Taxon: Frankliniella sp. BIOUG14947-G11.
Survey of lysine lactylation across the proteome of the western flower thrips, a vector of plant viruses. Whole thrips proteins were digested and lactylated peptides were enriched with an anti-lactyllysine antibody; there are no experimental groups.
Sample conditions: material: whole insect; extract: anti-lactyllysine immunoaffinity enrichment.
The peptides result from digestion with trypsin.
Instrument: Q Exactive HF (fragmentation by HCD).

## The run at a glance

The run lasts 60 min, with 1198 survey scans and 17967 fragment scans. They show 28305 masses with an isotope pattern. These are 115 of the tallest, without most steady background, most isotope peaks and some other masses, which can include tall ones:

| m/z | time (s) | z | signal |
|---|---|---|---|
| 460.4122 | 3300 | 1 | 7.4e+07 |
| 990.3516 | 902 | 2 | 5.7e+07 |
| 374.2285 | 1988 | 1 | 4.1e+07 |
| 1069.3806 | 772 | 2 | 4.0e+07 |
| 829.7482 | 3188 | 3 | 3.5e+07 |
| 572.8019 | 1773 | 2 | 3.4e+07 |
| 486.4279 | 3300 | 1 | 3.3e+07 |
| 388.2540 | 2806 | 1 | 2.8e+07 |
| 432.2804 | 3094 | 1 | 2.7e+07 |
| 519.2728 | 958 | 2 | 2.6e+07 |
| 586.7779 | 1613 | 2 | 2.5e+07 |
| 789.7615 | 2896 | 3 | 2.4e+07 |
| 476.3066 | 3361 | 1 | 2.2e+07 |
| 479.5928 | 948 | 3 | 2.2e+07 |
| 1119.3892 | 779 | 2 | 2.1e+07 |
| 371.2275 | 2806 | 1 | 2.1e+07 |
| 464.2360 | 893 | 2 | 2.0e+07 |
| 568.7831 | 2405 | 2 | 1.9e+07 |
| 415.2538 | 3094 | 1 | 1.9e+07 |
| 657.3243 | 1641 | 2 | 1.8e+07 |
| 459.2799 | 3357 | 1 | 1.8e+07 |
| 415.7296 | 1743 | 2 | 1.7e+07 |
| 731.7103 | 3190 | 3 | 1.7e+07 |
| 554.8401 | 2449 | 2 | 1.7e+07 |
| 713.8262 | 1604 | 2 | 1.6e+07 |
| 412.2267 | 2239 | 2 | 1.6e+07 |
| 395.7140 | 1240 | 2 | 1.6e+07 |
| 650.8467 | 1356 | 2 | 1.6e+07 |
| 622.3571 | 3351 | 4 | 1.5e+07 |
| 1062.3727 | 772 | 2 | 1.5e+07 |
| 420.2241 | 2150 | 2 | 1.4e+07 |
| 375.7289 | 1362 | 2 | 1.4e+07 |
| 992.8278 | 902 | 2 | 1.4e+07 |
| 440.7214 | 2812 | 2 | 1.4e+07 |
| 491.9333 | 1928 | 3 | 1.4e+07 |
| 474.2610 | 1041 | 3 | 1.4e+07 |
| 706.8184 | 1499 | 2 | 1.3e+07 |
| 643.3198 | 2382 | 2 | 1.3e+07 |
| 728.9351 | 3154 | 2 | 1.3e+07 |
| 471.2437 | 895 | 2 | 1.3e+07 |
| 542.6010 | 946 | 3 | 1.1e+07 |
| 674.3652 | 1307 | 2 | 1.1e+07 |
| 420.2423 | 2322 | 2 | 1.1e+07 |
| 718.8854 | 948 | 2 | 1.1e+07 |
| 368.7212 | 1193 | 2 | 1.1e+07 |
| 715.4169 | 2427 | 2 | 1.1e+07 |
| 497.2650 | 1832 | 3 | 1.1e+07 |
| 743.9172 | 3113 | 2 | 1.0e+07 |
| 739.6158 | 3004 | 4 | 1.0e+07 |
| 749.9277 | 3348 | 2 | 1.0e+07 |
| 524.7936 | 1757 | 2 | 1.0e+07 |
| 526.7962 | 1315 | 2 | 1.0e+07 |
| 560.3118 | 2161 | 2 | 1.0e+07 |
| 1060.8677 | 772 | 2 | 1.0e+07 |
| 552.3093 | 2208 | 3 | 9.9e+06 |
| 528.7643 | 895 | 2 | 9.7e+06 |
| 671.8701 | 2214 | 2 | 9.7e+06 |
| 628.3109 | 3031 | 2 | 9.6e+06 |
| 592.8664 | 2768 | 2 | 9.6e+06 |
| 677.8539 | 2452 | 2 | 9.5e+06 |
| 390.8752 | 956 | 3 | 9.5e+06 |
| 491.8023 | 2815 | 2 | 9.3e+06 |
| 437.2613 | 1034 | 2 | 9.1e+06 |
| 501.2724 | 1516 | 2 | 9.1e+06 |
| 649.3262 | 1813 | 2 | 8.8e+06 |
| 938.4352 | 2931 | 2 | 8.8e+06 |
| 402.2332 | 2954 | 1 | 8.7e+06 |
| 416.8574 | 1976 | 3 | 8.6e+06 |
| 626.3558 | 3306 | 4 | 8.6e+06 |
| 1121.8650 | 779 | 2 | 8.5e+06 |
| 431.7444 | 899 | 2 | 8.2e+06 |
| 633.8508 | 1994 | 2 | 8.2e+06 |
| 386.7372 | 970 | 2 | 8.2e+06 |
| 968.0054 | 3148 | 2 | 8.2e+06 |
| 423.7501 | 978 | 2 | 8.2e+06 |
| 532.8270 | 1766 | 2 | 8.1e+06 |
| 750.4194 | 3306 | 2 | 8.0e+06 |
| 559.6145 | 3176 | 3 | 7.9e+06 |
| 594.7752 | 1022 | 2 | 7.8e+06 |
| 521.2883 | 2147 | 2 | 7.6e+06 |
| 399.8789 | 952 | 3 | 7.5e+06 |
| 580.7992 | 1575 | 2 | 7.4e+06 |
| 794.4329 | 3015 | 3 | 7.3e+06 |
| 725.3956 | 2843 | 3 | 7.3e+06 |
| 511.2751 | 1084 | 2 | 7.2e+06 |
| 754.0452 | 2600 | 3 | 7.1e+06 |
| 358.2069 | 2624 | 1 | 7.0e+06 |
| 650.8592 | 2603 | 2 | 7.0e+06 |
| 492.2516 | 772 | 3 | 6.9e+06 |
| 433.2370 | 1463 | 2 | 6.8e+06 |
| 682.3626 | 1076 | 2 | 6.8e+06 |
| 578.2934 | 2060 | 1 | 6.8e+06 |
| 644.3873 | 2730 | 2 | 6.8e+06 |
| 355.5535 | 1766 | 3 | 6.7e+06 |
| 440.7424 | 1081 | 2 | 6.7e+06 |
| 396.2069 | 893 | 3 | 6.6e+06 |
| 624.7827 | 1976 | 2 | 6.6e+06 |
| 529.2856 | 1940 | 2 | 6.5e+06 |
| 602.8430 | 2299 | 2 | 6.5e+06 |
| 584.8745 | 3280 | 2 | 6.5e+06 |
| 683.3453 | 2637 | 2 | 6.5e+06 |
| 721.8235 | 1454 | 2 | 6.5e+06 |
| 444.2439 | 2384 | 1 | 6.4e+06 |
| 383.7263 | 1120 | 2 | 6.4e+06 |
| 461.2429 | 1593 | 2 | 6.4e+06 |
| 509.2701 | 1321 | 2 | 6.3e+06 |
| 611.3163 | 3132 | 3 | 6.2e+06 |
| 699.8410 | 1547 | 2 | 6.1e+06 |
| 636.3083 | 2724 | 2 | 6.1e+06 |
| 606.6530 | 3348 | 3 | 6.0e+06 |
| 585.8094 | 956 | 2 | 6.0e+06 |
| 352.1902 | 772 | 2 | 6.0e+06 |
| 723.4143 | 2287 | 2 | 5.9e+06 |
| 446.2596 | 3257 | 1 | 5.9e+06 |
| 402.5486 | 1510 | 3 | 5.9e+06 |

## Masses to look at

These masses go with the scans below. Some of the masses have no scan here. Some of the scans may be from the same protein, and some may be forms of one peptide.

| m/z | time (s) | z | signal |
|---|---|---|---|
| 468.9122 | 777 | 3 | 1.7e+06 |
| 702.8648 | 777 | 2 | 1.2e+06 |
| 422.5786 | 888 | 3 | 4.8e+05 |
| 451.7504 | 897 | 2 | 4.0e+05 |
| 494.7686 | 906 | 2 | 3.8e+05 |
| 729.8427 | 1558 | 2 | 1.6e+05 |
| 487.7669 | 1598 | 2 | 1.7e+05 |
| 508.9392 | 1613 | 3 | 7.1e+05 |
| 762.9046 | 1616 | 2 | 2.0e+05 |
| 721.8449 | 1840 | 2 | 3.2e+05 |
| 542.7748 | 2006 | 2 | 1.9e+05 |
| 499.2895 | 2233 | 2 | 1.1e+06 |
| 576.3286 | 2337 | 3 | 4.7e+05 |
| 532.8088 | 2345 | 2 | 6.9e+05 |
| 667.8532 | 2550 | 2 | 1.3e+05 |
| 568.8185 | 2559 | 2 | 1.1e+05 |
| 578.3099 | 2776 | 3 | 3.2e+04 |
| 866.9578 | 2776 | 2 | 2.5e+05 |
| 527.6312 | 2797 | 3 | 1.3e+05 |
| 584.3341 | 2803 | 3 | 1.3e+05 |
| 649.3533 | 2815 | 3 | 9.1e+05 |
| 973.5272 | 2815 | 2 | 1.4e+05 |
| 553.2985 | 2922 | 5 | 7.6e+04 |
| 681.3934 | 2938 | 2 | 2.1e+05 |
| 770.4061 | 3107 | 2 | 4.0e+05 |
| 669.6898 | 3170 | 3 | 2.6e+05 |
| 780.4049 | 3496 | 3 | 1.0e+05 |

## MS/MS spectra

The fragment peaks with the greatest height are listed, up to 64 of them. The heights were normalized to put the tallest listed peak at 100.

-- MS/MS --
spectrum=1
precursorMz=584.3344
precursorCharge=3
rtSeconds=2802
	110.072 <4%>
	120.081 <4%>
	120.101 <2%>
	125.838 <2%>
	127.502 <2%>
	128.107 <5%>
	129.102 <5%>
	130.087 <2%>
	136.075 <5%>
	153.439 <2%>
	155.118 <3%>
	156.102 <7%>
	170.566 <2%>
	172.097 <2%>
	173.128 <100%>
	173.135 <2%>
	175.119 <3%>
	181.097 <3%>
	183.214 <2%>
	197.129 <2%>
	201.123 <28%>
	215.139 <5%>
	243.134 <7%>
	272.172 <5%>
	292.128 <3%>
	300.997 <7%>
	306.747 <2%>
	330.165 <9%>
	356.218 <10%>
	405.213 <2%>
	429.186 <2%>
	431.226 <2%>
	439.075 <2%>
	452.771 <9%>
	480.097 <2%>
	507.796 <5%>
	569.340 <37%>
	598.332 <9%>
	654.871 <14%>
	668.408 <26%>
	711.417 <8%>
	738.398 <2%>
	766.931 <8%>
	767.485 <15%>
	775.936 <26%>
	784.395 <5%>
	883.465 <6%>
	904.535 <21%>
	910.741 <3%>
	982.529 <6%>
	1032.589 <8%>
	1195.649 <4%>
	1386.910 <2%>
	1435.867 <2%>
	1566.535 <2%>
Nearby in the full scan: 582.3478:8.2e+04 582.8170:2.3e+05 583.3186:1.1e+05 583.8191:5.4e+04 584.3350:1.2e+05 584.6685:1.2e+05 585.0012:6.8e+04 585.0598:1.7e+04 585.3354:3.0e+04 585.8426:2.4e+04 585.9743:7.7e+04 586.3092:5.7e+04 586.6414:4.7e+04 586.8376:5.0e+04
Proposed peptide: TVELLYQHVVPK(lac)PR, probability 85%; or something unlisted, probability 15%
From: Phosphate carrier protein, mitochondrial (LOC113211872, A0A6J1SZC1, Frankliniella occidentalis)
Fragment annotation:
H immonium	110.072
Y immonium	136.075
a2	173.128
y1	175.119
internal-VP	197.129
b2	201.123
internal-EL-CO	215.139
internal-EL	243.134
y2	272.172
internal-YQ	292.128
b3	330.165
internal-ELL	356.218
internal-LYQ	405.213
internal-YQH	429.186
y7^2	452.771
y4	569.340
y9^2	598.332
y10^2	654.871
y5	668.408
y11^2	711.417
y12-H2O^2	766.931
y12^2	775.936
y7	904.535
y8	1032.589
y9	1195.649

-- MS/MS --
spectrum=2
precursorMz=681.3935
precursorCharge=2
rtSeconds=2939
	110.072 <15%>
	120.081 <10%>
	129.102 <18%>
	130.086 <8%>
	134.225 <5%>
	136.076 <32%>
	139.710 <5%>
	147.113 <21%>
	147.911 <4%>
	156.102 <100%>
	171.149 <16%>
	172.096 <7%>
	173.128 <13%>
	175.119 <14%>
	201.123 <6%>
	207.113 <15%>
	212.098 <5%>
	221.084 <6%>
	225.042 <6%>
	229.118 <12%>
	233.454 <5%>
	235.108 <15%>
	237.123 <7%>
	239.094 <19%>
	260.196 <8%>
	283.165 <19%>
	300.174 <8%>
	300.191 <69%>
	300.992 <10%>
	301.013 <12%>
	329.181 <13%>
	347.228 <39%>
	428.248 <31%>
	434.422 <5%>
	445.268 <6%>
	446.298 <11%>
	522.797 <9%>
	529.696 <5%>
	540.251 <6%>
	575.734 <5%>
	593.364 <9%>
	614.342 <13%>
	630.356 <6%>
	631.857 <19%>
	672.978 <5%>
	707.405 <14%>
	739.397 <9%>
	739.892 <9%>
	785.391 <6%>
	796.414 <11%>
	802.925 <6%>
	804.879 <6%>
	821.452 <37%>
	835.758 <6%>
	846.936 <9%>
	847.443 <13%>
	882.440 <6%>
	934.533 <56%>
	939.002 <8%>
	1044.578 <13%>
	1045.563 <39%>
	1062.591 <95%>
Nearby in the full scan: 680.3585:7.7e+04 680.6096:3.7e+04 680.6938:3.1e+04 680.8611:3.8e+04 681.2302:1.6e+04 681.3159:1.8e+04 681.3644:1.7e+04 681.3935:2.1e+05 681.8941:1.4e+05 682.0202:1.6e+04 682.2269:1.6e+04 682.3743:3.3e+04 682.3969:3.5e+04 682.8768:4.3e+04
Proposed peptide: VK(lac)QLNNFVSLK, probability 90%
From: Bifunctional phosphoribosylaminoimidazole carboxylase/phosphoribosylaminoimidazole succinocarboxamide synthetase (LOC113205894, A0A6J1SA13, Frankliniella occidentalis)
Fragment annotation:
F immonium	120.081
y1-H2O	129.102
y1-NH3	130.086
y1	147.113
internal-SL-CO	173.128
internal-SL	201.123
y2	260.196
b2-NH3	283.165
b2	300.191
internal-K(lac)Q	329.181
y3	347.228
b3	428.248
y4	446.298
y9-H2O^2	522.797
y5	593.364
y10^2	631.857
y6	707.405
y7	821.452
y8	934.533
y9-H2O	1044.578
y9-NH3	1045.563
y9	1062.591

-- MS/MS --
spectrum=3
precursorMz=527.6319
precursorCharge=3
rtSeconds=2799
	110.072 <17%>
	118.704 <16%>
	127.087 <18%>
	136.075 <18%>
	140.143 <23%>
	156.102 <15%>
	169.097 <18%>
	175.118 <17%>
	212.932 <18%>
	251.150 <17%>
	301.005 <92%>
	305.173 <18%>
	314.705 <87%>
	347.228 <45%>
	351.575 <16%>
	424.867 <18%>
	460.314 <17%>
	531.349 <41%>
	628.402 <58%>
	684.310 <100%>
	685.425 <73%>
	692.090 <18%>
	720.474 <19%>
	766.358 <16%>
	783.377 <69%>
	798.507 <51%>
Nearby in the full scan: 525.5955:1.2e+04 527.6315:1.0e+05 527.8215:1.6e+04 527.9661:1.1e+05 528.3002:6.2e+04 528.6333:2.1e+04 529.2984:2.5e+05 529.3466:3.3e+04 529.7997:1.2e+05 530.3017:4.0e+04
Proposed peptide: LHFDNGVLGPALK(lac)K, probability 55%; or LHFDNGVLGPALKK(lac), probability 35%
The site of the modification is ambiguous.
From: Glutathione S-transferase 1 (LOC113210589, A0A6J1ST43, Frankliniella occidentalis)
Fragment annotation under the best match:
H immonium	110.072
internal-PA	169.097
b2	251.150
y5^2	314.705
y2	347.228
y3	460.314
y4	531.349
y5	628.402
b6	684.310
y6	685.425
b7-NH3	766.358
b7	783.377
y7	798.507

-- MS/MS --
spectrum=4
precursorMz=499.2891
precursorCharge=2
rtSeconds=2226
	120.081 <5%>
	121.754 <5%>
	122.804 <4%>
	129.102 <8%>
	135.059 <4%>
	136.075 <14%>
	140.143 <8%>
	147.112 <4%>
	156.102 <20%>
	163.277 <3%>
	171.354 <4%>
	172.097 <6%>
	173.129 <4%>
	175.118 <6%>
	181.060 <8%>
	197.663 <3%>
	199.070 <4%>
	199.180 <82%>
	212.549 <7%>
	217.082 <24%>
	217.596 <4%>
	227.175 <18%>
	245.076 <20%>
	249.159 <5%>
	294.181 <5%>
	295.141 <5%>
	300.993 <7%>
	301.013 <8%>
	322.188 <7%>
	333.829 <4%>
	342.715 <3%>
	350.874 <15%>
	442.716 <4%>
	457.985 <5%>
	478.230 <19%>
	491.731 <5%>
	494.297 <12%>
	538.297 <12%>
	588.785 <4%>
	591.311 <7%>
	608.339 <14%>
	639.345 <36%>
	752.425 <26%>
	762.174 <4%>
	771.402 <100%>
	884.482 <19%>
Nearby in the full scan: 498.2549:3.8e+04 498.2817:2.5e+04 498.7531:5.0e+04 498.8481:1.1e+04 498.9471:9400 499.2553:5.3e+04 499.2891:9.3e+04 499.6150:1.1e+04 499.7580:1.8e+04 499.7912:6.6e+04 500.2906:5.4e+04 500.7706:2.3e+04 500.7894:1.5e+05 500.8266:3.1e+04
Proposed peptide: IIYNK(lac)FK, probability 90%
From: ATP synthase subunit gamma (LOC113202851, A0A6J1RXL7, Frankliniella occidentalis)
Fragment annotation:
F immonium	120.081
y1-H2O	129.102
Y immonium	136.075
y1	147.112
a2	199.180
b2	227.175
y2	294.181
internal-YNK(lac)	478.230
y3	494.297
y4-NH3	591.311
y4	608.339
y5	771.402
y6	884.482

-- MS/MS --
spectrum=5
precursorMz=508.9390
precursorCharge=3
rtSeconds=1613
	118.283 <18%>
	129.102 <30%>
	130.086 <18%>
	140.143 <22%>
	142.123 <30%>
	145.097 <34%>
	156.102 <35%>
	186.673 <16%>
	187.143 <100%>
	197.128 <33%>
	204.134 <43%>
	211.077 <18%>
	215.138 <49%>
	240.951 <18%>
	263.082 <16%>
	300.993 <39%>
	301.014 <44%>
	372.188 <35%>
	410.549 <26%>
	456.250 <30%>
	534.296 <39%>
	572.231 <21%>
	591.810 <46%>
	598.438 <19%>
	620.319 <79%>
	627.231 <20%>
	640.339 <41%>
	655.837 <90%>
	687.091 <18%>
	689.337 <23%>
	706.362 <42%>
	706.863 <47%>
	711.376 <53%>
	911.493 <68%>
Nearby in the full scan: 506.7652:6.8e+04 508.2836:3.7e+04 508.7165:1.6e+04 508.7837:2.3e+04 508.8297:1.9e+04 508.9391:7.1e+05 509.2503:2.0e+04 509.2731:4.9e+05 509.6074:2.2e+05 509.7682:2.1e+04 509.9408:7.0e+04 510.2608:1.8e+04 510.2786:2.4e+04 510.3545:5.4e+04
Proposed peptide: ITAGDGVK(lac)AHDLAGK, probability 90%
From: Bifunctional phosphoribosylaminoimidazole carboxylase/phosphoribosylaminoimidazole succinocarboxamide synthetase (LOC113205894, A0A6J1SA13, Frankliniella occidentalis)
Fragment annotation:
y1-H2O	129.102
y1-NH3	130.086
a2	187.143
b2-H2O	197.128
y2	204.134
b2	215.138
y8^2	456.250
y10^2	534.296
y11^2	591.810
y12^2	620.319
y6	640.339
y13^2	655.837
y14^2	706.362
y14^2 M+1	706.863
y7	711.376
y8	911.493

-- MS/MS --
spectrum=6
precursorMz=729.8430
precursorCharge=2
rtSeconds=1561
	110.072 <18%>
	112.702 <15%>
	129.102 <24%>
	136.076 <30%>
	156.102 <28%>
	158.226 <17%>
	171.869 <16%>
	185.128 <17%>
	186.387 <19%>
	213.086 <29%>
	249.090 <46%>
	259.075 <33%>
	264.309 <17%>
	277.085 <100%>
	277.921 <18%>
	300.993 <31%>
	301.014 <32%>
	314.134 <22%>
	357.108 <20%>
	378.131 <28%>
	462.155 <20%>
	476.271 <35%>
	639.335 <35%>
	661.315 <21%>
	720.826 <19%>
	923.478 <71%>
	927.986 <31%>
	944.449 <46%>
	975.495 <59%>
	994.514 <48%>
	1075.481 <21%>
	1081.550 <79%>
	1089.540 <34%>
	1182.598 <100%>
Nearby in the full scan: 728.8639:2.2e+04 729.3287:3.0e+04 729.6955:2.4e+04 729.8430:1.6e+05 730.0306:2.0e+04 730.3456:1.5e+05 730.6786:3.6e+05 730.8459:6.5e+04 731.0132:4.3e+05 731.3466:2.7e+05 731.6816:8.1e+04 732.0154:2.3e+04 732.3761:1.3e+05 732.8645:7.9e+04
Proposed peptide: M(ox)ETSAGNLYK(lac)EK, probability 85%; or something unlisted, probability 15%
From: Pyruvate dehydrogenase E1 component subunit alpha (LOC113210287, A0A6J1SZS7, Frankliniella occidentalis)
Fragment annotation:
y1-H2O	129.102
Y immonium	136.076
b2-CH4SO	213.086
a2	249.090
b2-H2O	259.075
b2	277.085
b3-CH4SO	314.134
b3	378.131
y3	476.271
y4	639.335
y7	923.478
y8	994.514
y9	1081.550
y10	1182.598

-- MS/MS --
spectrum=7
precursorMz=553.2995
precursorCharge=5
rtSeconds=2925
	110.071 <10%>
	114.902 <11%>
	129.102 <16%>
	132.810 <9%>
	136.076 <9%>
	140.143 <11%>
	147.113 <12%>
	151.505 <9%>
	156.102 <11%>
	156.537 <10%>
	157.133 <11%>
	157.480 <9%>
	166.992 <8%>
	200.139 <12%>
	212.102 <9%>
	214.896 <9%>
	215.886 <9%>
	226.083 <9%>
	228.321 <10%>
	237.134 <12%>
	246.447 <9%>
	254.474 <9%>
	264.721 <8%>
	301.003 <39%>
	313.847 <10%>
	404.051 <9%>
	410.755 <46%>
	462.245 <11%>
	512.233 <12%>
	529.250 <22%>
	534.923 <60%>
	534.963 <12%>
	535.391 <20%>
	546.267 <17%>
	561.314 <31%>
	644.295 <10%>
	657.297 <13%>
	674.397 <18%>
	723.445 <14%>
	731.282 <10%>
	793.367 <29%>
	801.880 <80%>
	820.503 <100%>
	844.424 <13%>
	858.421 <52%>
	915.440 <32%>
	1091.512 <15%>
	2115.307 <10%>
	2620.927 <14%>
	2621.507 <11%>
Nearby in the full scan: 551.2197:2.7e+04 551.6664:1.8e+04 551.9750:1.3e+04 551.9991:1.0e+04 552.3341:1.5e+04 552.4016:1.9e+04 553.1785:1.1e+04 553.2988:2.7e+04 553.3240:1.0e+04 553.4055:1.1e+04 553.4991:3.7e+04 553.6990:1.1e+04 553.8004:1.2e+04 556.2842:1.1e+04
Proposed peptide: KDFHEPK(lac)HPDLADLNIPNLHVIK, probability 40%; or something unlisted, probability 60%
From: 40S ribosomal protein S10 (LOC113207294, A0A6J1SEG3, Frankliniella occidentalis), if the peptide is right
Fragment annotation:
H immonium	110.071
y1-H2O	129.102
y1	147.113
internal-PN	212.102
internal-HV	237.134
y7^2	410.755
internal-PNLH	462.245
internal-PDLAD	512.233
b13^3	534.923
b8^2	546.267
internal-PNLHV	561.314
b5	657.297
internal-PNLHVI	674.397
y6	723.445
b13-NH3^2	793.367
b13^2	801.880
y7	820.503
b14^2	858.421
b15^2	915.440

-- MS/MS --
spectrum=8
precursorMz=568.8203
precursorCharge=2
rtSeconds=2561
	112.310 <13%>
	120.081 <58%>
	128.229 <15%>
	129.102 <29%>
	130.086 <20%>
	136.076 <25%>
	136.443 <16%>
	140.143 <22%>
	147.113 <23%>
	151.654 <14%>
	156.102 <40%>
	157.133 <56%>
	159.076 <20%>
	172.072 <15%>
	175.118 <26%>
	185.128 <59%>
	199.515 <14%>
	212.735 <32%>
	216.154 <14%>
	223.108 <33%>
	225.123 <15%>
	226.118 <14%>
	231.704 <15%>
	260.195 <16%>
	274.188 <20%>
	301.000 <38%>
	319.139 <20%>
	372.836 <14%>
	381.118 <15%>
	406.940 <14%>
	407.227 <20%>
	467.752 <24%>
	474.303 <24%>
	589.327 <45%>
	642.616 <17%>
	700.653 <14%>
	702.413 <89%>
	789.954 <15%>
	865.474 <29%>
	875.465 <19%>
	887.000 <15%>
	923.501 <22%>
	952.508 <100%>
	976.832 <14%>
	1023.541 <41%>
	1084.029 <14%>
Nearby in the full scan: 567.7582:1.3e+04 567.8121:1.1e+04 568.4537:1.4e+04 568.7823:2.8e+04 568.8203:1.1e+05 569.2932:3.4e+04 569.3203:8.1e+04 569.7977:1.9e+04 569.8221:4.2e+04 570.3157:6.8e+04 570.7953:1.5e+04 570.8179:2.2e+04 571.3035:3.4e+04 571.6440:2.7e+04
Proposed peptide: LASYLDK(lac)VR, probability 90%
From: Keratin, type I cytoskeletal 10 (KRT10, P13645, Homo sapiens) (or a close relative), a common contaminant
Fragment annotation:
Y immonium	136.076
a2	157.133
internal-AS	159.076
y1	175.118
b2	185.128
y2	274.188
y7-H2O^2	467.752
y3	474.303
y4	589.327
y5	702.413
y6	865.474
y7	952.508
y8	1023.541

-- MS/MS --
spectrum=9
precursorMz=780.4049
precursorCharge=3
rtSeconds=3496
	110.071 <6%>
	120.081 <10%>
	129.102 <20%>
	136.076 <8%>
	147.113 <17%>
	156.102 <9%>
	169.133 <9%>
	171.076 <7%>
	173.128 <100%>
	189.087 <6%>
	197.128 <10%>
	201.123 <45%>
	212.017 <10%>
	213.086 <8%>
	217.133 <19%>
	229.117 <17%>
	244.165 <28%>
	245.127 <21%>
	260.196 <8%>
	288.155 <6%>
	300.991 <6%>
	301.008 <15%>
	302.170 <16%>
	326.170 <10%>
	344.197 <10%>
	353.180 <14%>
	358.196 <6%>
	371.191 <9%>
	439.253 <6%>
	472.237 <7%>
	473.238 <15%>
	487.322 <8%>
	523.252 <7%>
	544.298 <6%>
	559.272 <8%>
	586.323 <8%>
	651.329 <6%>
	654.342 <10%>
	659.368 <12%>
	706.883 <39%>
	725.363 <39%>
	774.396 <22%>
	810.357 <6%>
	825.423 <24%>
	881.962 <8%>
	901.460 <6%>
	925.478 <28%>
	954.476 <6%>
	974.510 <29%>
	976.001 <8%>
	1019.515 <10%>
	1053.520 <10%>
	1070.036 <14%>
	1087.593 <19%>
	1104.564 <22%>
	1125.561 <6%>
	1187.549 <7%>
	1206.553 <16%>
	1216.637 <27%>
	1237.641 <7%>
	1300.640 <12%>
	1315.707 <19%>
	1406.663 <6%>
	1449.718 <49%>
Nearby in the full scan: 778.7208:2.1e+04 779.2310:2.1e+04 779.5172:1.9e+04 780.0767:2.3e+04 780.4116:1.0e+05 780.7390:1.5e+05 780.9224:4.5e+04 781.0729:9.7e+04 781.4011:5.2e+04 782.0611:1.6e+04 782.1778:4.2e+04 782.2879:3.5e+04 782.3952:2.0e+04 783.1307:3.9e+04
Proposed peptide: SITSTSLSLPDLAEDK(lac)DHIPK, probability 85%; or something unlisted, probability 15%
From: Phosphoenolpyruvate synthase isoform X1 (LOC113212344, A0A9C6X424, Frankliniella occidentalis)
Fragment annotation:
H immonium	110.071
y1-H2O	129.102
y1	147.113
internal-TS-H2O	171.076
a2	173.128
internal-TS	189.087
b2	201.123
internal-PD	213.086
internal-DL	229.117
y2	244.165
internal-SLS	288.155
b3	302.170
internal-LPD	326.170
b4-H2O	371.191
internal-LPDL	439.253
b5-H2O	472.237
b6-H2O	559.272
y12^2	725.363
precursor-H2O^3	774.396
y14^2	825.423
y15^2	881.962
y16^2	925.478
y17^2	976.001
y18^2	1019.515
y8	1053.520
y19^2	1070.036
y10	1237.641
y12	1449.718

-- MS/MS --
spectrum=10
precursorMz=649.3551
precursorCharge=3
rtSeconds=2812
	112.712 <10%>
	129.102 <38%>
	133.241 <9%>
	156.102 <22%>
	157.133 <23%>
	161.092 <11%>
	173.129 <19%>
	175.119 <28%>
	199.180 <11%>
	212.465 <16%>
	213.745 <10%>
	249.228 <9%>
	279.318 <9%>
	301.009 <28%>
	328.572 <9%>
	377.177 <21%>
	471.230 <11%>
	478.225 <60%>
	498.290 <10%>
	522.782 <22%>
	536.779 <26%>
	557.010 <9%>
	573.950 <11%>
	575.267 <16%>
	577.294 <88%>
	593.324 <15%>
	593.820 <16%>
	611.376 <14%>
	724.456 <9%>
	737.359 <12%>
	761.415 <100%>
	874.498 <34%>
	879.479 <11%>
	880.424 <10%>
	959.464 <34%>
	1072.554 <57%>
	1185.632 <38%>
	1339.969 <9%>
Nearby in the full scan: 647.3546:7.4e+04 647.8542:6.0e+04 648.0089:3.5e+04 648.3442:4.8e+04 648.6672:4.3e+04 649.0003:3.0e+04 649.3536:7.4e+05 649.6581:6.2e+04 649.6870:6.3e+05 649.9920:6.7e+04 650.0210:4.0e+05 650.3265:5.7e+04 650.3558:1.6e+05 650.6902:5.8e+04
Proposed peptide: STEEKPSK(lac)LLIAVTSDR, probability 90%
From: ATP synthase subunit gamma (LOC113202851, A0A6J1RXL7, Frankliniella occidentalis)
Fragment annotation:
a2	161.092
y1	175.119
y3	377.177
b8-H2O^2	471.230
y4	478.225
internal-PSK(lac)L	498.290
b9^2	536.779
b5	575.267
y5	577.294
b10^2	593.324
b10^2 M+1	593.820
internal-PSK(lac)LL	611.376
internal-PSK(lac)LLI	724.456
y7	761.415
y8	874.498
y15^2	879.479
b8	959.464
b9	1072.554
b10	1185.632

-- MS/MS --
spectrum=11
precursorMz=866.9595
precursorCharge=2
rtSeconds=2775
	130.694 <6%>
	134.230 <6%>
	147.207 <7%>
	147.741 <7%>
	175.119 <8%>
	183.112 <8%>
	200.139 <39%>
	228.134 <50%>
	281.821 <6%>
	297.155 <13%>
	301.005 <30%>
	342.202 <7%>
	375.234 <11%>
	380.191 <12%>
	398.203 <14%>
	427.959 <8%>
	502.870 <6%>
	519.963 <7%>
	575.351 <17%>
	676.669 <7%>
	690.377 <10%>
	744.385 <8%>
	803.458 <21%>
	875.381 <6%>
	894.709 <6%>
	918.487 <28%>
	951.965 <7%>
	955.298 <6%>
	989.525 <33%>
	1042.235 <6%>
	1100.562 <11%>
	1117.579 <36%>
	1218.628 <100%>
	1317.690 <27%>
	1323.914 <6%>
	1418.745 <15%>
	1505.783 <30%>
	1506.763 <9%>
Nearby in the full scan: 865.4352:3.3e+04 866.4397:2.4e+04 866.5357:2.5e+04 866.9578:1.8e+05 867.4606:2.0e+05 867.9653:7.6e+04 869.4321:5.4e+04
Proposed peptide: NLSTVTQADLDTVK(lac)R, probability 90%
From: Bifunctional phosphoribosylaminoimidazole carboxylase/phosphoribosylaminoimidazole succinocarboxamide synthetase (LOC113205894, A0A6J1SA13, Frankliniella occidentalis)
Fragment annotation:
y1	175.119
a2	200.139
b2	228.134
b3-H2O	297.155
y2	375.234
b4-H2O	398.203
y4	575.351
y5	690.377
b7	744.385
y6	803.458
y7	918.487
y8	989.525
y9-NH3	1100.562
y9	1117.579
y10	1218.628
y11	1317.690
y12	1418.745
y13	1505.783

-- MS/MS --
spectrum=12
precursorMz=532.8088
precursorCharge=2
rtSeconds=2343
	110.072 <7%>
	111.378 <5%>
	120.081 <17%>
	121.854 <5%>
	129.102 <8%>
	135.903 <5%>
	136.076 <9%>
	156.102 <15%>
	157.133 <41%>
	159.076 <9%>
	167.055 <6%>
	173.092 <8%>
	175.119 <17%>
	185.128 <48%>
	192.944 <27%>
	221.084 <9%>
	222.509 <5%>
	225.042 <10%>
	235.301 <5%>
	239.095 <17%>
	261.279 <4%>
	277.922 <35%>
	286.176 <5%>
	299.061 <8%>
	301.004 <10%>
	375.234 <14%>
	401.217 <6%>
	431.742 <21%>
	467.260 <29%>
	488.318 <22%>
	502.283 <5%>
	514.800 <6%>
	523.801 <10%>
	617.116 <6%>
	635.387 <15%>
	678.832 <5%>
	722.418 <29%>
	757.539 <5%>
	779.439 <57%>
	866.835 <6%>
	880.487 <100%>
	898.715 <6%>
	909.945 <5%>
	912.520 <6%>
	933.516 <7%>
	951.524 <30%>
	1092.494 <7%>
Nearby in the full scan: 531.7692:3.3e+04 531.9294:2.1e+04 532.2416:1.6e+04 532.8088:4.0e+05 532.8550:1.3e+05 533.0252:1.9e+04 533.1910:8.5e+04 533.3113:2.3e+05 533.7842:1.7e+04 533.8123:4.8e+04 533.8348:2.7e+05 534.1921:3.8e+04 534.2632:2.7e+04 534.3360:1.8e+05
Proposed peptide: LATGSFLK(lac)R, probability 90%
From: Bifunctional phosphoribosylaminoimidazole carboxylase/phosphoribosylaminoimidazole succinocarboxamide synthetase (LOC113205894, A0A6J1SA13, Frankliniella occidentalis)
Fragment annotation:
F immonium	120.081
a2	157.133
internal-TG	159.076
internal-AT	173.092
y1	175.119
b2	185.128
b3	286.176
y2	375.234
y7-H2O^2	431.742
y8-H2O^2	467.260
y3	488.318
precursor-H2O^2	523.801
y4	635.387
y5	722.418
y6	779.439
y7	880.487
y8-H2O	933.516
y8	951.524

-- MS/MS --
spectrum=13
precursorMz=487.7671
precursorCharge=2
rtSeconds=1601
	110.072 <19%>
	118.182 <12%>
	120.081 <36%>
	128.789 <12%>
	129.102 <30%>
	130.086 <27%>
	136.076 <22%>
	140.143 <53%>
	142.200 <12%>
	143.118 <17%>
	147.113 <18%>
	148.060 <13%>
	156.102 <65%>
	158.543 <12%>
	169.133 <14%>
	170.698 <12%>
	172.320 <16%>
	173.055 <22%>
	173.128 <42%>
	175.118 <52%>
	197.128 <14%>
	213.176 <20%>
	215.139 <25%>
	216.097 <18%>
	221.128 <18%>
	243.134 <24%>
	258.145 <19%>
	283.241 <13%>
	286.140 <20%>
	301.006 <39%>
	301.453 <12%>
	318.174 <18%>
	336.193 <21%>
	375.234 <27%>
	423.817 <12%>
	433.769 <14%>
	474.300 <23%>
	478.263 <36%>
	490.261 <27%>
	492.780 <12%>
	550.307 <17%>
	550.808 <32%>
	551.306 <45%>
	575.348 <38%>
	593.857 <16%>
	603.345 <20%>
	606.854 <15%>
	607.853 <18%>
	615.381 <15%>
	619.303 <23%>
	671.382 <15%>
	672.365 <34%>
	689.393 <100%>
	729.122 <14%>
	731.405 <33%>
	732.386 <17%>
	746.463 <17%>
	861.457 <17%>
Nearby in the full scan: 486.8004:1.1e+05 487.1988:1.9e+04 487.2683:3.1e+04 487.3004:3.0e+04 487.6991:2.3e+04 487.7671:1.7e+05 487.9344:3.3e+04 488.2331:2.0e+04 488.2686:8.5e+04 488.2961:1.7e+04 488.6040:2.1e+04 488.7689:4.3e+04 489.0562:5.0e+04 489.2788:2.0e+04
Proposed peptide: DGLNTVK(lac)R, probability 90%
From: Protein ERGIC-53 (LOC113204221, A0A6J1S1P0, Frankliniella occidentalis)
Fragment annotation:
b2	173.055
y1	175.118
a3	258.145
b3	286.140
y5-H2O^2	336.193
y2	375.234
y3	474.300
y4	575.348
y5-H2O	671.382
y5-NH3	672.365
y5	689.393

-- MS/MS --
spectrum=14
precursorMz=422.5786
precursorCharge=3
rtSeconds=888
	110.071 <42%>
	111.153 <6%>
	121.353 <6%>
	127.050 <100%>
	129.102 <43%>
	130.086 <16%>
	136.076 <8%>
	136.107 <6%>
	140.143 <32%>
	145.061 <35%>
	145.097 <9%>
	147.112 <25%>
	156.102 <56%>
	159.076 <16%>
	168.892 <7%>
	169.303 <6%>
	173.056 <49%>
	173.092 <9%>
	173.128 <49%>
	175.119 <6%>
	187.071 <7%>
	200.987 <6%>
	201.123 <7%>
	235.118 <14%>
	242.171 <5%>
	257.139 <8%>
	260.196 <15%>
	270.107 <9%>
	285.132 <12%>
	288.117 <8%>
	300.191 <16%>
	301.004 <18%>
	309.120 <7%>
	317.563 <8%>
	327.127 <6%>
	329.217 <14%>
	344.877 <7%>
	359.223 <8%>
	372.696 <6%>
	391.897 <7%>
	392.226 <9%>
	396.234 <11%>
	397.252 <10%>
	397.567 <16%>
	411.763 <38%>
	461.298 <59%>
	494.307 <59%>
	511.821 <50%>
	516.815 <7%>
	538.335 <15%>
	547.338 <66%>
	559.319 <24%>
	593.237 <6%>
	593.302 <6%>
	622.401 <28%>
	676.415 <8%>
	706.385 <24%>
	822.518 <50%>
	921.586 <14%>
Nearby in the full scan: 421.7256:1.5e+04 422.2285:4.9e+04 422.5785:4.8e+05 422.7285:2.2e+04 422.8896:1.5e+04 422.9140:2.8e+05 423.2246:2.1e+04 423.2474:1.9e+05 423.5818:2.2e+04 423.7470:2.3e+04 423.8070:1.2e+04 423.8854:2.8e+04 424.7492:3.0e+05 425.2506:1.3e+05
Proposed peptide: GDATVK(lac)KPHLK, probability 90%
From: Large ribosomal subunit protein eL33 (LOC113211907, A0A6J1SZG9, Frankliniella occidentalis)
Fragment annotation:
H immonium	110.071
y1-H2O	129.102
y1-NH3	130.086
a2	145.061
internal-AT-CO	145.097
y1	147.112
internal-DA-CO	159.076
b2	173.056
internal-AT	173.092
internal-TV-CO	173.128
internal-DA	187.071
internal-TV	201.123
internal-PH	235.118
y2	260.196
internal-DAT-H2O	270.107
internal-DAT	288.117
internal-VK(lac)	300.191
b4-H2O	327.127
internal-K(lac)K	329.217
y3	397.252
y6^2	411.763
y7^2	461.298
y4	494.307
y8^2	511.821
y9-H2O^2	538.335
y9^2	547.338
y5	622.401
y6	822.518
y7	921.586

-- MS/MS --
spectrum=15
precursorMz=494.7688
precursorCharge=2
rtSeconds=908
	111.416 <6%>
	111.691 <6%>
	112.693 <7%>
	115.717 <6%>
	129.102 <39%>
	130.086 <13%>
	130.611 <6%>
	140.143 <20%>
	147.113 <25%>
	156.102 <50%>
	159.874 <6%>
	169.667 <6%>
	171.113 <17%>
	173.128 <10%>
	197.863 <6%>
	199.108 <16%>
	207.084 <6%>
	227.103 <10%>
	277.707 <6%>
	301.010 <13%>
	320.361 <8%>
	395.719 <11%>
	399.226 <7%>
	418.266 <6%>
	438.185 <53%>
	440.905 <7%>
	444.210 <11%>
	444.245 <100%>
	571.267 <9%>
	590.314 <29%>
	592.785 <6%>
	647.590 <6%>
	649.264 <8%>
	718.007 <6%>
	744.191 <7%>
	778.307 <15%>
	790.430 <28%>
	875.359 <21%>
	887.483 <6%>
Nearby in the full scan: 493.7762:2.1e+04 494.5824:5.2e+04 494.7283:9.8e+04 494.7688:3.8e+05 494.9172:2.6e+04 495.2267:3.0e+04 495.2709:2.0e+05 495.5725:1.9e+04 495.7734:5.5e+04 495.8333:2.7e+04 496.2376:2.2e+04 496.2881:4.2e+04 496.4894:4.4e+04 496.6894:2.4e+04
Proposed peptide: TPK(lac)GDATVK, probability 90%
From: Large ribosomal subunit protein eL33 (LOC113211907, A0A6J1SZG9, Frankliniella occidentalis)
Fragment annotation:
y1-H2O	129.102
y1-NH3	130.086
y1	147.113
a2	171.113
b2	199.108
y7^2	395.719
b3	399.226
y4	418.266
internal-K(lac)GDA	444.210
y8^2	444.245
b5	571.267
y6	590.314
y7	790.430
y8	887.483

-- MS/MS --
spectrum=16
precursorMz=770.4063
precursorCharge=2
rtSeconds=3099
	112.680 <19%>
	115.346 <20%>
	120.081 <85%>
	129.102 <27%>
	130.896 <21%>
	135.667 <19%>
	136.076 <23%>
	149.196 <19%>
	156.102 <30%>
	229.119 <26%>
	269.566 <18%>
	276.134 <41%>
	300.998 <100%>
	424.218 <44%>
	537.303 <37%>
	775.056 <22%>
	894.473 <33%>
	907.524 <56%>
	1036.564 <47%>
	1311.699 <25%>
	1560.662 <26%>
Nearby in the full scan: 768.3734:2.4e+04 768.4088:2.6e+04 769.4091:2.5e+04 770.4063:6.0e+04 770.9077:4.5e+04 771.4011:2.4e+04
Proposed peptide: LDFQEGK(lac)IIYNK, probability 40%; or something unlisted, probability 60%
From: ATP synthase subunit gamma (LOC113202851, A0A6J1RXL7, Frankliniella occidentalis), if the peptide is right
Fragment annotation:
F immonium	120.081
y1-H2O	129.102
Y immonium	136.076
b2	229.119
internal-FQ	276.134
y3	424.218
y4	537.303
y7	907.524
y8	1036.564
y10	1311.699

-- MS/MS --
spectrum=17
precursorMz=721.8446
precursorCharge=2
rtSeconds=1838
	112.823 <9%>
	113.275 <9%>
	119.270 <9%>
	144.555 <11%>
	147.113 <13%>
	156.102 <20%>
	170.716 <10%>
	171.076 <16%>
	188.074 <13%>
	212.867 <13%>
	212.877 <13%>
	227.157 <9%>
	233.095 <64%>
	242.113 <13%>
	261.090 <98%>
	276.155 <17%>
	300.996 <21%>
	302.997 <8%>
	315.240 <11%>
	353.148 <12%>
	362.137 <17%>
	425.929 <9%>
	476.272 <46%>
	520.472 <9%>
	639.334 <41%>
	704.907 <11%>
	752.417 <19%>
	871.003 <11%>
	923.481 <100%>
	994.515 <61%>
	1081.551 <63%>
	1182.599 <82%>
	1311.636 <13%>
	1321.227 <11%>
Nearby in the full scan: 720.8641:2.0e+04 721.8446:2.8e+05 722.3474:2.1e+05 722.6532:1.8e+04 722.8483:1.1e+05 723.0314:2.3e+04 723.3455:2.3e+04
Relative to scan 6, the neutral mass is about 16.00 Da lighter. Shared peaks include scan 6's y3, y4, y7, y8, y9 and y10. Moved by the same mass: that scan's b2 to 261.090, b3 to 362.137.
Proposed peptide: METSAGNLYK(lac)EK, probability 90%
From: Pyruvate dehydrogenase E1 component subunit alpha (LOC113210287, A0A6J1SZS7, Frankliniella occidentalis)
Fragment annotation:
y1	147.113
a2	233.095
b2	261.090
y2	276.155
b3	362.137
y3	476.272
y4	639.334
y5	752.417
y7	923.481
y8	994.515
y9	1081.551
y10	1182.599
y11	1311.636

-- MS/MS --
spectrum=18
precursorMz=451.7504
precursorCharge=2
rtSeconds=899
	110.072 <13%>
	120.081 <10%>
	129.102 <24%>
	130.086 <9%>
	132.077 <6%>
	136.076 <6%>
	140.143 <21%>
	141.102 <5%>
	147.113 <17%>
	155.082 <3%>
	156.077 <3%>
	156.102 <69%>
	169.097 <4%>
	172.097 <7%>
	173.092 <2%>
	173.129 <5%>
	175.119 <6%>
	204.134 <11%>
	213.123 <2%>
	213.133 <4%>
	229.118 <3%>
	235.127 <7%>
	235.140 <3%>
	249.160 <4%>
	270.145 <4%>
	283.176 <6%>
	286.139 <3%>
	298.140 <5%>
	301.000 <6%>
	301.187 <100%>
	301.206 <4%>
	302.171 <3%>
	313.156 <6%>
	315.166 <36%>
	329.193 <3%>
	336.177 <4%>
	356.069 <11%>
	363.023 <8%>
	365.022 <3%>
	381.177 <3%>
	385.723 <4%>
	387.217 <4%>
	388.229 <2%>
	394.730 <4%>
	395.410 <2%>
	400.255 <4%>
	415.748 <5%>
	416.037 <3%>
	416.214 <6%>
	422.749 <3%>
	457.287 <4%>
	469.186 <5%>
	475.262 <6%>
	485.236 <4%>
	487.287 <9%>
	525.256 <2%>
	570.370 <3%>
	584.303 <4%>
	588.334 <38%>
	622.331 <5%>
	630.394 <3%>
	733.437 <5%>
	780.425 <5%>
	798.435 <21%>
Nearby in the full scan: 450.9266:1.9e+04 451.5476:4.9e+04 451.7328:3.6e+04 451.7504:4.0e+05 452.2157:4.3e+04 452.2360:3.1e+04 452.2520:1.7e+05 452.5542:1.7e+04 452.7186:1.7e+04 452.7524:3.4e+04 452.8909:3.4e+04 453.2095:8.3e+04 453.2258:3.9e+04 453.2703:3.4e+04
Proposed peptide: NK(lac)TSVPGK, probability 90%
From: Large ribosomal subunit protein eL33 (LOC113211907, A0A6J1SZG9, Frankliniella occidentalis)
Fragment annotation:
y1-H2O	129.102
y1-NH3	130.086
y1	147.113
internal-PG	155.082
y2	204.134
y5-H2O^2	235.140
y3-H2O	283.176
b2-NH3	298.140
y3	301.187
internal-K(lac)T	302.171
b2	315.166
y7-H2O^2	385.723
y7^2	394.730
y4	400.255
b3	416.214
b4-H2O	485.236
y5	487.287
b5-H2O	584.303
y6	588.334

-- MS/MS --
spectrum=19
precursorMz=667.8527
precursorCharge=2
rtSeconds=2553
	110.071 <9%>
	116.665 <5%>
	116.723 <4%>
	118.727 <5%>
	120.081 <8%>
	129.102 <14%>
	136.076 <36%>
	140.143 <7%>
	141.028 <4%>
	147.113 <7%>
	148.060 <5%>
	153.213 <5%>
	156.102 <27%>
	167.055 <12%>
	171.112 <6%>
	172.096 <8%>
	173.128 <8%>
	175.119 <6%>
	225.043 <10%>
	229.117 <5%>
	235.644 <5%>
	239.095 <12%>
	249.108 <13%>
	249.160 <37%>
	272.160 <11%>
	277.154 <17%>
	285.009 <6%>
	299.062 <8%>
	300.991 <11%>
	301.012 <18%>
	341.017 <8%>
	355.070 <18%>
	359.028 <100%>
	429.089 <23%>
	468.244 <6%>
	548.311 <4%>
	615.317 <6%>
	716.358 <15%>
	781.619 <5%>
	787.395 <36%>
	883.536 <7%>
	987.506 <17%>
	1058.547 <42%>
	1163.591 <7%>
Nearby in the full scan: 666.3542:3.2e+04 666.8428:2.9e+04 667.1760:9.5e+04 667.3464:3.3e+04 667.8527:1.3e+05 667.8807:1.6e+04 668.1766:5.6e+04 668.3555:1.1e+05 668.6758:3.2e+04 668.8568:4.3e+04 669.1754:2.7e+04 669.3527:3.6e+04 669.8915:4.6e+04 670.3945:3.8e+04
Proposed peptide: LYAK(lac)ATFTGYK, probability 90%
From: Large ribosomal subunit protein eL33 (LOC113211907, A0A6J1SZG9, Frankliniella occidentalis)
Fragment annotation:
F immonium	120.081
y1-H2O	129.102
Y immonium	136.076
y1	147.113
a2	249.160
b2	277.154
y4	468.244
b4	548.311
y5	615.317
y6	716.358
y7	787.395
y8	987.506
y9	1058.547

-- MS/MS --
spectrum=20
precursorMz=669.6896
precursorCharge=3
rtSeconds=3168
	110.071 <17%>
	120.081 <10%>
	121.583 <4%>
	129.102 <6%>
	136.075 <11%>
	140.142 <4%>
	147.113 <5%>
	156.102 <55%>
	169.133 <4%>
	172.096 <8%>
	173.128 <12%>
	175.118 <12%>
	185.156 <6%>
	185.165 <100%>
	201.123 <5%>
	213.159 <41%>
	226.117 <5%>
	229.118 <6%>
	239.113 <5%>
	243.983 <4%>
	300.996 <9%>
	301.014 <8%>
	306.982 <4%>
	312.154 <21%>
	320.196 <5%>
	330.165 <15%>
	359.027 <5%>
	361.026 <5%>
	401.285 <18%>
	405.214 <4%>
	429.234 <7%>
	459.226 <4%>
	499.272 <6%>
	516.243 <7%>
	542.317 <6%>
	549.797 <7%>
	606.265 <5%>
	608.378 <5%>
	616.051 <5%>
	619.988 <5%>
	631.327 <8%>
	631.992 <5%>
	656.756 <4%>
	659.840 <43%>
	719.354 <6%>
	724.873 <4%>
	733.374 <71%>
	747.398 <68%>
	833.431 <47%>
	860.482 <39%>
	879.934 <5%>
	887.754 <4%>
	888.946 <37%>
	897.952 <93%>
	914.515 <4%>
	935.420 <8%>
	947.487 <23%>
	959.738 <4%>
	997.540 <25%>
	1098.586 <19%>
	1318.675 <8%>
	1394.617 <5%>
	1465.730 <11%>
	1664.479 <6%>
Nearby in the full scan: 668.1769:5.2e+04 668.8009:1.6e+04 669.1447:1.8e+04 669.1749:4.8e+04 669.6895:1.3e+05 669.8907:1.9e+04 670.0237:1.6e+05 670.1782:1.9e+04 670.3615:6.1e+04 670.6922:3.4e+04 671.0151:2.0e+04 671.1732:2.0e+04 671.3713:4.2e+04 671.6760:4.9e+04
Proposed peptide: IVEK(lac)FGYTHISSGDLLR, probability 90%
From: Adenylate kinase isoenzyme 1 isoform X1 (LOC113202702, A0A6J1RVJ5, Frankliniella occidentalis)
Fragment annotation:
H immonium	110.071
F immonium	120.081
Y immonium	136.075
internal-IS-CO	173.128
y1	175.118
a2	185.165
internal-IS	201.123
b2	213.159
internal-VE	229.118
internal-TH	239.113
internal-EK(lac)-H2O	312.154
internal-EK(lac)	330.165
y3	401.285
internal-K(lac)FG	405.214
internal-VEK(lac)	429.234
y9^2	499.272
b4	542.317
y10^2	549.797
y11^2	631.327
y16^3	631.992
y12^2	659.840
y13^2	733.374
y7	747.398
y14^2	833.431
y8	860.482
y15-H2O^2	888.946
y15^2	897.952
y16^2	947.487
y9	997.540
y10	1098.586
y12	1318.675
y13	1465.730

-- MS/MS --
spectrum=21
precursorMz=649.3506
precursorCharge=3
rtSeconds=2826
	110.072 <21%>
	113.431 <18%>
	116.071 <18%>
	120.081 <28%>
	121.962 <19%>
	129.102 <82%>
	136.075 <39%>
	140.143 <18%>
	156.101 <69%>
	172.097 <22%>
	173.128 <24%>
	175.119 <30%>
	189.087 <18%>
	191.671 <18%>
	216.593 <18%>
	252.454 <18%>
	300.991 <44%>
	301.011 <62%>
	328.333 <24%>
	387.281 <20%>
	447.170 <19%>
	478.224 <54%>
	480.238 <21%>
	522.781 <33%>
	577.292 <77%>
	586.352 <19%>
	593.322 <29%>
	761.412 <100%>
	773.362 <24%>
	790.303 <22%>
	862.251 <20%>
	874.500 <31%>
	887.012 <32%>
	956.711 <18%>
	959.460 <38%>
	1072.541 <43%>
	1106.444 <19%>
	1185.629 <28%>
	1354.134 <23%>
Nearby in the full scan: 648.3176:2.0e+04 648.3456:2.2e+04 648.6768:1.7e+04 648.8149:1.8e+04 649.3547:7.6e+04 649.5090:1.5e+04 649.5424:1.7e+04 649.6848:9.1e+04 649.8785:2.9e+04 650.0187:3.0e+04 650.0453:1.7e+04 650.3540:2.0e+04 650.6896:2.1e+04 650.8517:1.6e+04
The same precursor as scan 10 and at about the same time. Shared peaks include that scan's b9, b10, b10^2, y1, y4, y5, y7 and y8.
Proposed peptide: STEEKPSK(lac)LLIAVTSDR, probability 90%
From: ATP synthase subunit gamma (LOC113202851, A0A6J1RXL7, Frankliniella occidentalis)
Fragment annotation:
y1	175.119
b2	189.087
b4	447.170
y4	478.224
b8^2	480.238
y5	577.292
b10^2	593.322
y7	761.412
y8	874.500
b8	959.460
b9	1072.541
b10	1185.629

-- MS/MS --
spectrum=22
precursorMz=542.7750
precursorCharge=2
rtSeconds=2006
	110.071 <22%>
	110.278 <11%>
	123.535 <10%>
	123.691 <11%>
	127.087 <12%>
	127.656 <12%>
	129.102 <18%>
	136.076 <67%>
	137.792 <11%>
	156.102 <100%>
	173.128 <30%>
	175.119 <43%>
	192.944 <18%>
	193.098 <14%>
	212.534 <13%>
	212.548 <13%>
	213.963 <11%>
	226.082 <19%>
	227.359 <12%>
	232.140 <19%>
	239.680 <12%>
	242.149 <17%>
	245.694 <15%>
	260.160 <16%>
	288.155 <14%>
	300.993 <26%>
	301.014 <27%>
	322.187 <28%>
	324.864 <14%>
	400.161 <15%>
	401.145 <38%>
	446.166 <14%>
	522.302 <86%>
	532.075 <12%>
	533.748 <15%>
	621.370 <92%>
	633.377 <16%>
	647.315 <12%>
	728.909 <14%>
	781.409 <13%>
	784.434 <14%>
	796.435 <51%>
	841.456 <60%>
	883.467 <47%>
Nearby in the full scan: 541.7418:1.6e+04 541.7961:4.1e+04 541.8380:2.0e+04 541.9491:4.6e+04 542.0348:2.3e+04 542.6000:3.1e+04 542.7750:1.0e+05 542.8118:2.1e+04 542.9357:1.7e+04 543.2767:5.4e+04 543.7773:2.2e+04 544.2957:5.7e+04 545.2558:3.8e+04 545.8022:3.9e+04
Proposed peptide: ENGYVK(lac)FR, probability 90%
From: Probable alpha-ketoglutarate-dependent hypophosphite dioxygenase (LOC113206926, A0A6J1SE79, Frankliniella occidentalis)
Fragment annotation:
Y immonium	136.076
y1	175.119
b2-H2O	226.082
y2	322.187
b4-H2O	446.166
y3	522.302
y4	621.370
y5	784.434
y6	841.456

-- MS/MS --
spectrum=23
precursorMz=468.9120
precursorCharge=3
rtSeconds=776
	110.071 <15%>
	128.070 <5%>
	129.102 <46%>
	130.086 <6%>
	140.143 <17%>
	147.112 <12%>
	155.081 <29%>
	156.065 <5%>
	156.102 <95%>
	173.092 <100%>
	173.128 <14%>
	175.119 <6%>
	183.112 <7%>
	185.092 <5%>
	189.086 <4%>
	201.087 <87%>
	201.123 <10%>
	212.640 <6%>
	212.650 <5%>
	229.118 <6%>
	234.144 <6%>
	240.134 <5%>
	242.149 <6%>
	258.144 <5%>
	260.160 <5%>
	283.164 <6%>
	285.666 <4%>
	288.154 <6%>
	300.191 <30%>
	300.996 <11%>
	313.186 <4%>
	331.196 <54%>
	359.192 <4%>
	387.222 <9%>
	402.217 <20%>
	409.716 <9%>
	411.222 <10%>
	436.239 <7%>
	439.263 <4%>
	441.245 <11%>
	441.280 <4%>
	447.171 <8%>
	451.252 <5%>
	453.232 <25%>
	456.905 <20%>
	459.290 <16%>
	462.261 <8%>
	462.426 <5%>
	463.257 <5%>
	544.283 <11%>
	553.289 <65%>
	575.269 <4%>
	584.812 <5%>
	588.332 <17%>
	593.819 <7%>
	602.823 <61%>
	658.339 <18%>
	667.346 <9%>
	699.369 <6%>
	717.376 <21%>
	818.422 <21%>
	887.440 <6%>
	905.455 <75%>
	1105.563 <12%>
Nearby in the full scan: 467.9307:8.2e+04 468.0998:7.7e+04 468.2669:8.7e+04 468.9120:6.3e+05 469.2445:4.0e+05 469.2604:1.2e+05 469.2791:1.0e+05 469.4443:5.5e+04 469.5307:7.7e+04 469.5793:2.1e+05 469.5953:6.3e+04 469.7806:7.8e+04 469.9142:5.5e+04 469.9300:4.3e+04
Proposed peptide: AEVK(lac)STEEKPSK, probability 90%
From: ATP synthase subunit gamma (LOC113202851, A0A6J1RXL7, Frankliniella occidentalis)
Fragment annotation:
y1-H2O	129.102
y1-NH3	130.086
y1	147.112
a2	173.092
internal-PS	185.092
internal-ST	189.086
b2	201.087
internal-EV-CO	201.123
internal-EV	229.118
y2	234.144
internal-EK-H2O	240.134
internal-EK	258.144
internal-K(lac)S-CO	260.160
y5-H2O^2	285.666
internal-K(lac)S	288.154
internal-VK(lac)	300.191
y3-H2O	313.186
y3	331.196
y6^2	359.192
internal-VK(lac)S	387.222
y10^3	402.217
y7^2	409.716
y4-H2O	441.280
internal-STEE	447.171
y8^2	453.232
y4	459.290
y9-H2O^2	544.283
y9^2	553.289
y5	588.332
y10-H2O^2	593.819
y10^2	602.823
y11-H2O^2	658.339
y11^2	667.346
y6-H2O	699.369
y6	717.376
y7	818.422
y8-H2O	887.440
y8	905.455
y9	1105.563

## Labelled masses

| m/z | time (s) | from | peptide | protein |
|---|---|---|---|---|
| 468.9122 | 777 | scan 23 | AEVK(lac)STEEKPSK | ATP synthase subunit gamma (A0A6J1RXL7) |
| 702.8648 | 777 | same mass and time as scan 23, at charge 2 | AEVK(lac)STEEKPSK | ATP synthase subunit gamma (A0A6J1RXL7) |
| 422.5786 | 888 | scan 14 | GDATVK(lac)KPHLK | Large ribosomal subunit protein eL33 (A0A6J1SZG9) |
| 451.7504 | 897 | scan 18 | NK(lac)TSVPGK | Large ribosomal subunit protein eL33 (A0A6J1SZG9) |
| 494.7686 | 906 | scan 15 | TPK(lac)GDATVK | Large ribosomal subunit protein eL33 (A0A6J1SZG9) |
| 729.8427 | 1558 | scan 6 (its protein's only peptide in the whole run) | M(ox)ETSAGNLYK(lac)EK | Pyruvate dehydrogenase E1 component subunit alpha (A0A6J1SZS7) (rests on one peptide) |
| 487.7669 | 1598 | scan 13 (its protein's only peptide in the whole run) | DGLNTVK(lac)R | Protein ERGIC-53 (A0A6J1S1P0) (rests on one peptide) |
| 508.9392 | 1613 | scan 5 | ITAGDGVK(lac)AHDLAGK | Bifunctional phosphoribosylaminoimidazole carboxylase/phosphoribosylaminoimidazole succinocarboxamide synthetase (A0A6J1SA13) |
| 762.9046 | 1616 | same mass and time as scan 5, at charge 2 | ITAGDGVK(lac)AHDLAGK | Bifunctional phosphoribosylaminoimidazole carboxylase/phosphoribosylaminoimidazole succinocarboxamide synthetase (A0A6J1SA13) |
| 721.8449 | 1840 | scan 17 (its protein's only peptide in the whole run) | METSAGNLYK(lac)EK | Pyruvate dehydrogenase E1 component subunit alpha (A0A6J1SZS7) (rests on one peptide) |
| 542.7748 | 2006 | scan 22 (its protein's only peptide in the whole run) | ENGYVK(lac)FR | Probable alpha-ketoglutarate-dependent hypophosphite dioxygenase (A0A6J1SE79) (rests on one peptide) |
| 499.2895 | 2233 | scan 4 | IIYNK(lac)FK | ATP synthase subunit gamma (A0A6J1RXL7) |
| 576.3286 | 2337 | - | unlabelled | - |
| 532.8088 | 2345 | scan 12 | LATGSFLK(lac)R | Bifunctional phosphoribosylaminoimidazole carboxylase/phosphoribosylaminoimidazole succinocarboxamide synthetase (A0A6J1SA13) |
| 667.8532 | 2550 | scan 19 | LYAK(lac)ATFTGYK | Large ribosomal subunit protein eL33 (A0A6J1SZG9) |
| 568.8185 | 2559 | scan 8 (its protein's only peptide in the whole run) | LASYLDK(lac)VR | KRT10 of Homo sapiens (or a close relative), a contaminant (rests on one peptide) |
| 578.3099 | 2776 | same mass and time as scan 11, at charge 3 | NLSTVTQADLDTVK(lac)R | Bifunctional phosphoribosylaminoimidazole carboxylase/phosphoribosylaminoimidazole succinocarboxamide synthetase (A0A6J1SA13) |
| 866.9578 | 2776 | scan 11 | NLSTVTQADLDTVK(lac)R | Bifunctional phosphoribosylaminoimidazole carboxylase/phosphoribosylaminoimidazole succinocarboxamide synthetase (A0A6J1SA13) |
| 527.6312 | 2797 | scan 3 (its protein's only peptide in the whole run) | LHFDNGVLGPALK(lac)K (site uncertain) | Glutathione S-transferase 1 (A0A6J1ST43) (rests on one peptide) |
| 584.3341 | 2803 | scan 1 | TVELLYQHVVPK(lac)PR | Phosphate carrier protein, mitochondrial (A0A6J1SZC1) |
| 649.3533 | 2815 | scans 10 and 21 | STEEKPSK(lac)LLIAVTSDR | ATP synthase subunit gamma (A0A6J1RXL7) |
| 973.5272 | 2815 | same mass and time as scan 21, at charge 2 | STEEKPSK(lac)LLIAVTSDR | ATP synthase subunit gamma (A0A6J1RXL7) |
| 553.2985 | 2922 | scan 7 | KDFHEPK(lac)HPDLADLNIPNLHVIK (only a guess) | 40S ribosomal protein S10 (A0A6J1SEG3), if the peptide is right |
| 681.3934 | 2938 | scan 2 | VK(lac)QLNNFVSLK | Bifunctional phosphoribosylaminoimidazole carboxylase/phosphoribosylaminoimidazole succinocarboxamide synthetase (A0A6J1SA13) |
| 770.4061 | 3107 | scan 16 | LDFQEGK(lac)IIYNK (only a guess) | ATP synthase subunit gamma (A0A6J1RXL7), if the peptide is right |
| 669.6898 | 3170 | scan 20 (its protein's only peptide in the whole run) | IVEK(lac)FGYTHISSGDLLR | Adenylate kinase isoenzyme 1 isoform X1 (A0A6J1RVJ5) (rests on one peptide) |
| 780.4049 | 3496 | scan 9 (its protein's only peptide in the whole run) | SITSTSLSLPDLAEDK(lac)DHIPK | Phosphoenolpyruvate synthase isoform X1 (A0A9C6X424) (rests on one peptide) |

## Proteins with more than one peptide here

- Scans 2, 5, 11 and 12: 4 peptides of Bifunctional phosphoribosylaminoimidazole carboxylase/phosphoribosylaminoimidazole succinocarboxamide synthetase (LOC113205894, A0A6J1SA13, Frankliniella occidentalis). These scans cover residues 41-55, 105-113, 234-248 and 404-414 of its 425 residues.
- Scans 4, 10, 21 and 23: 3 peptides of ATP synthase subunit gamma (LOC113202851, A0A6J1RXL7, Frankliniella occidentalis). These scans cover residues 79-99 and 179-185 of its 291 residues. Scan 16 may belong here too.
- Scans 14, 15, 18 and 19: 4 peptides of Large ribosomal subunit protein eL33 (LOC113211907, A0A6J1SZG9, Frankliniella occidentalis). These scans cover residues 19-32, 37-47 and 87-94 of its 144 residues.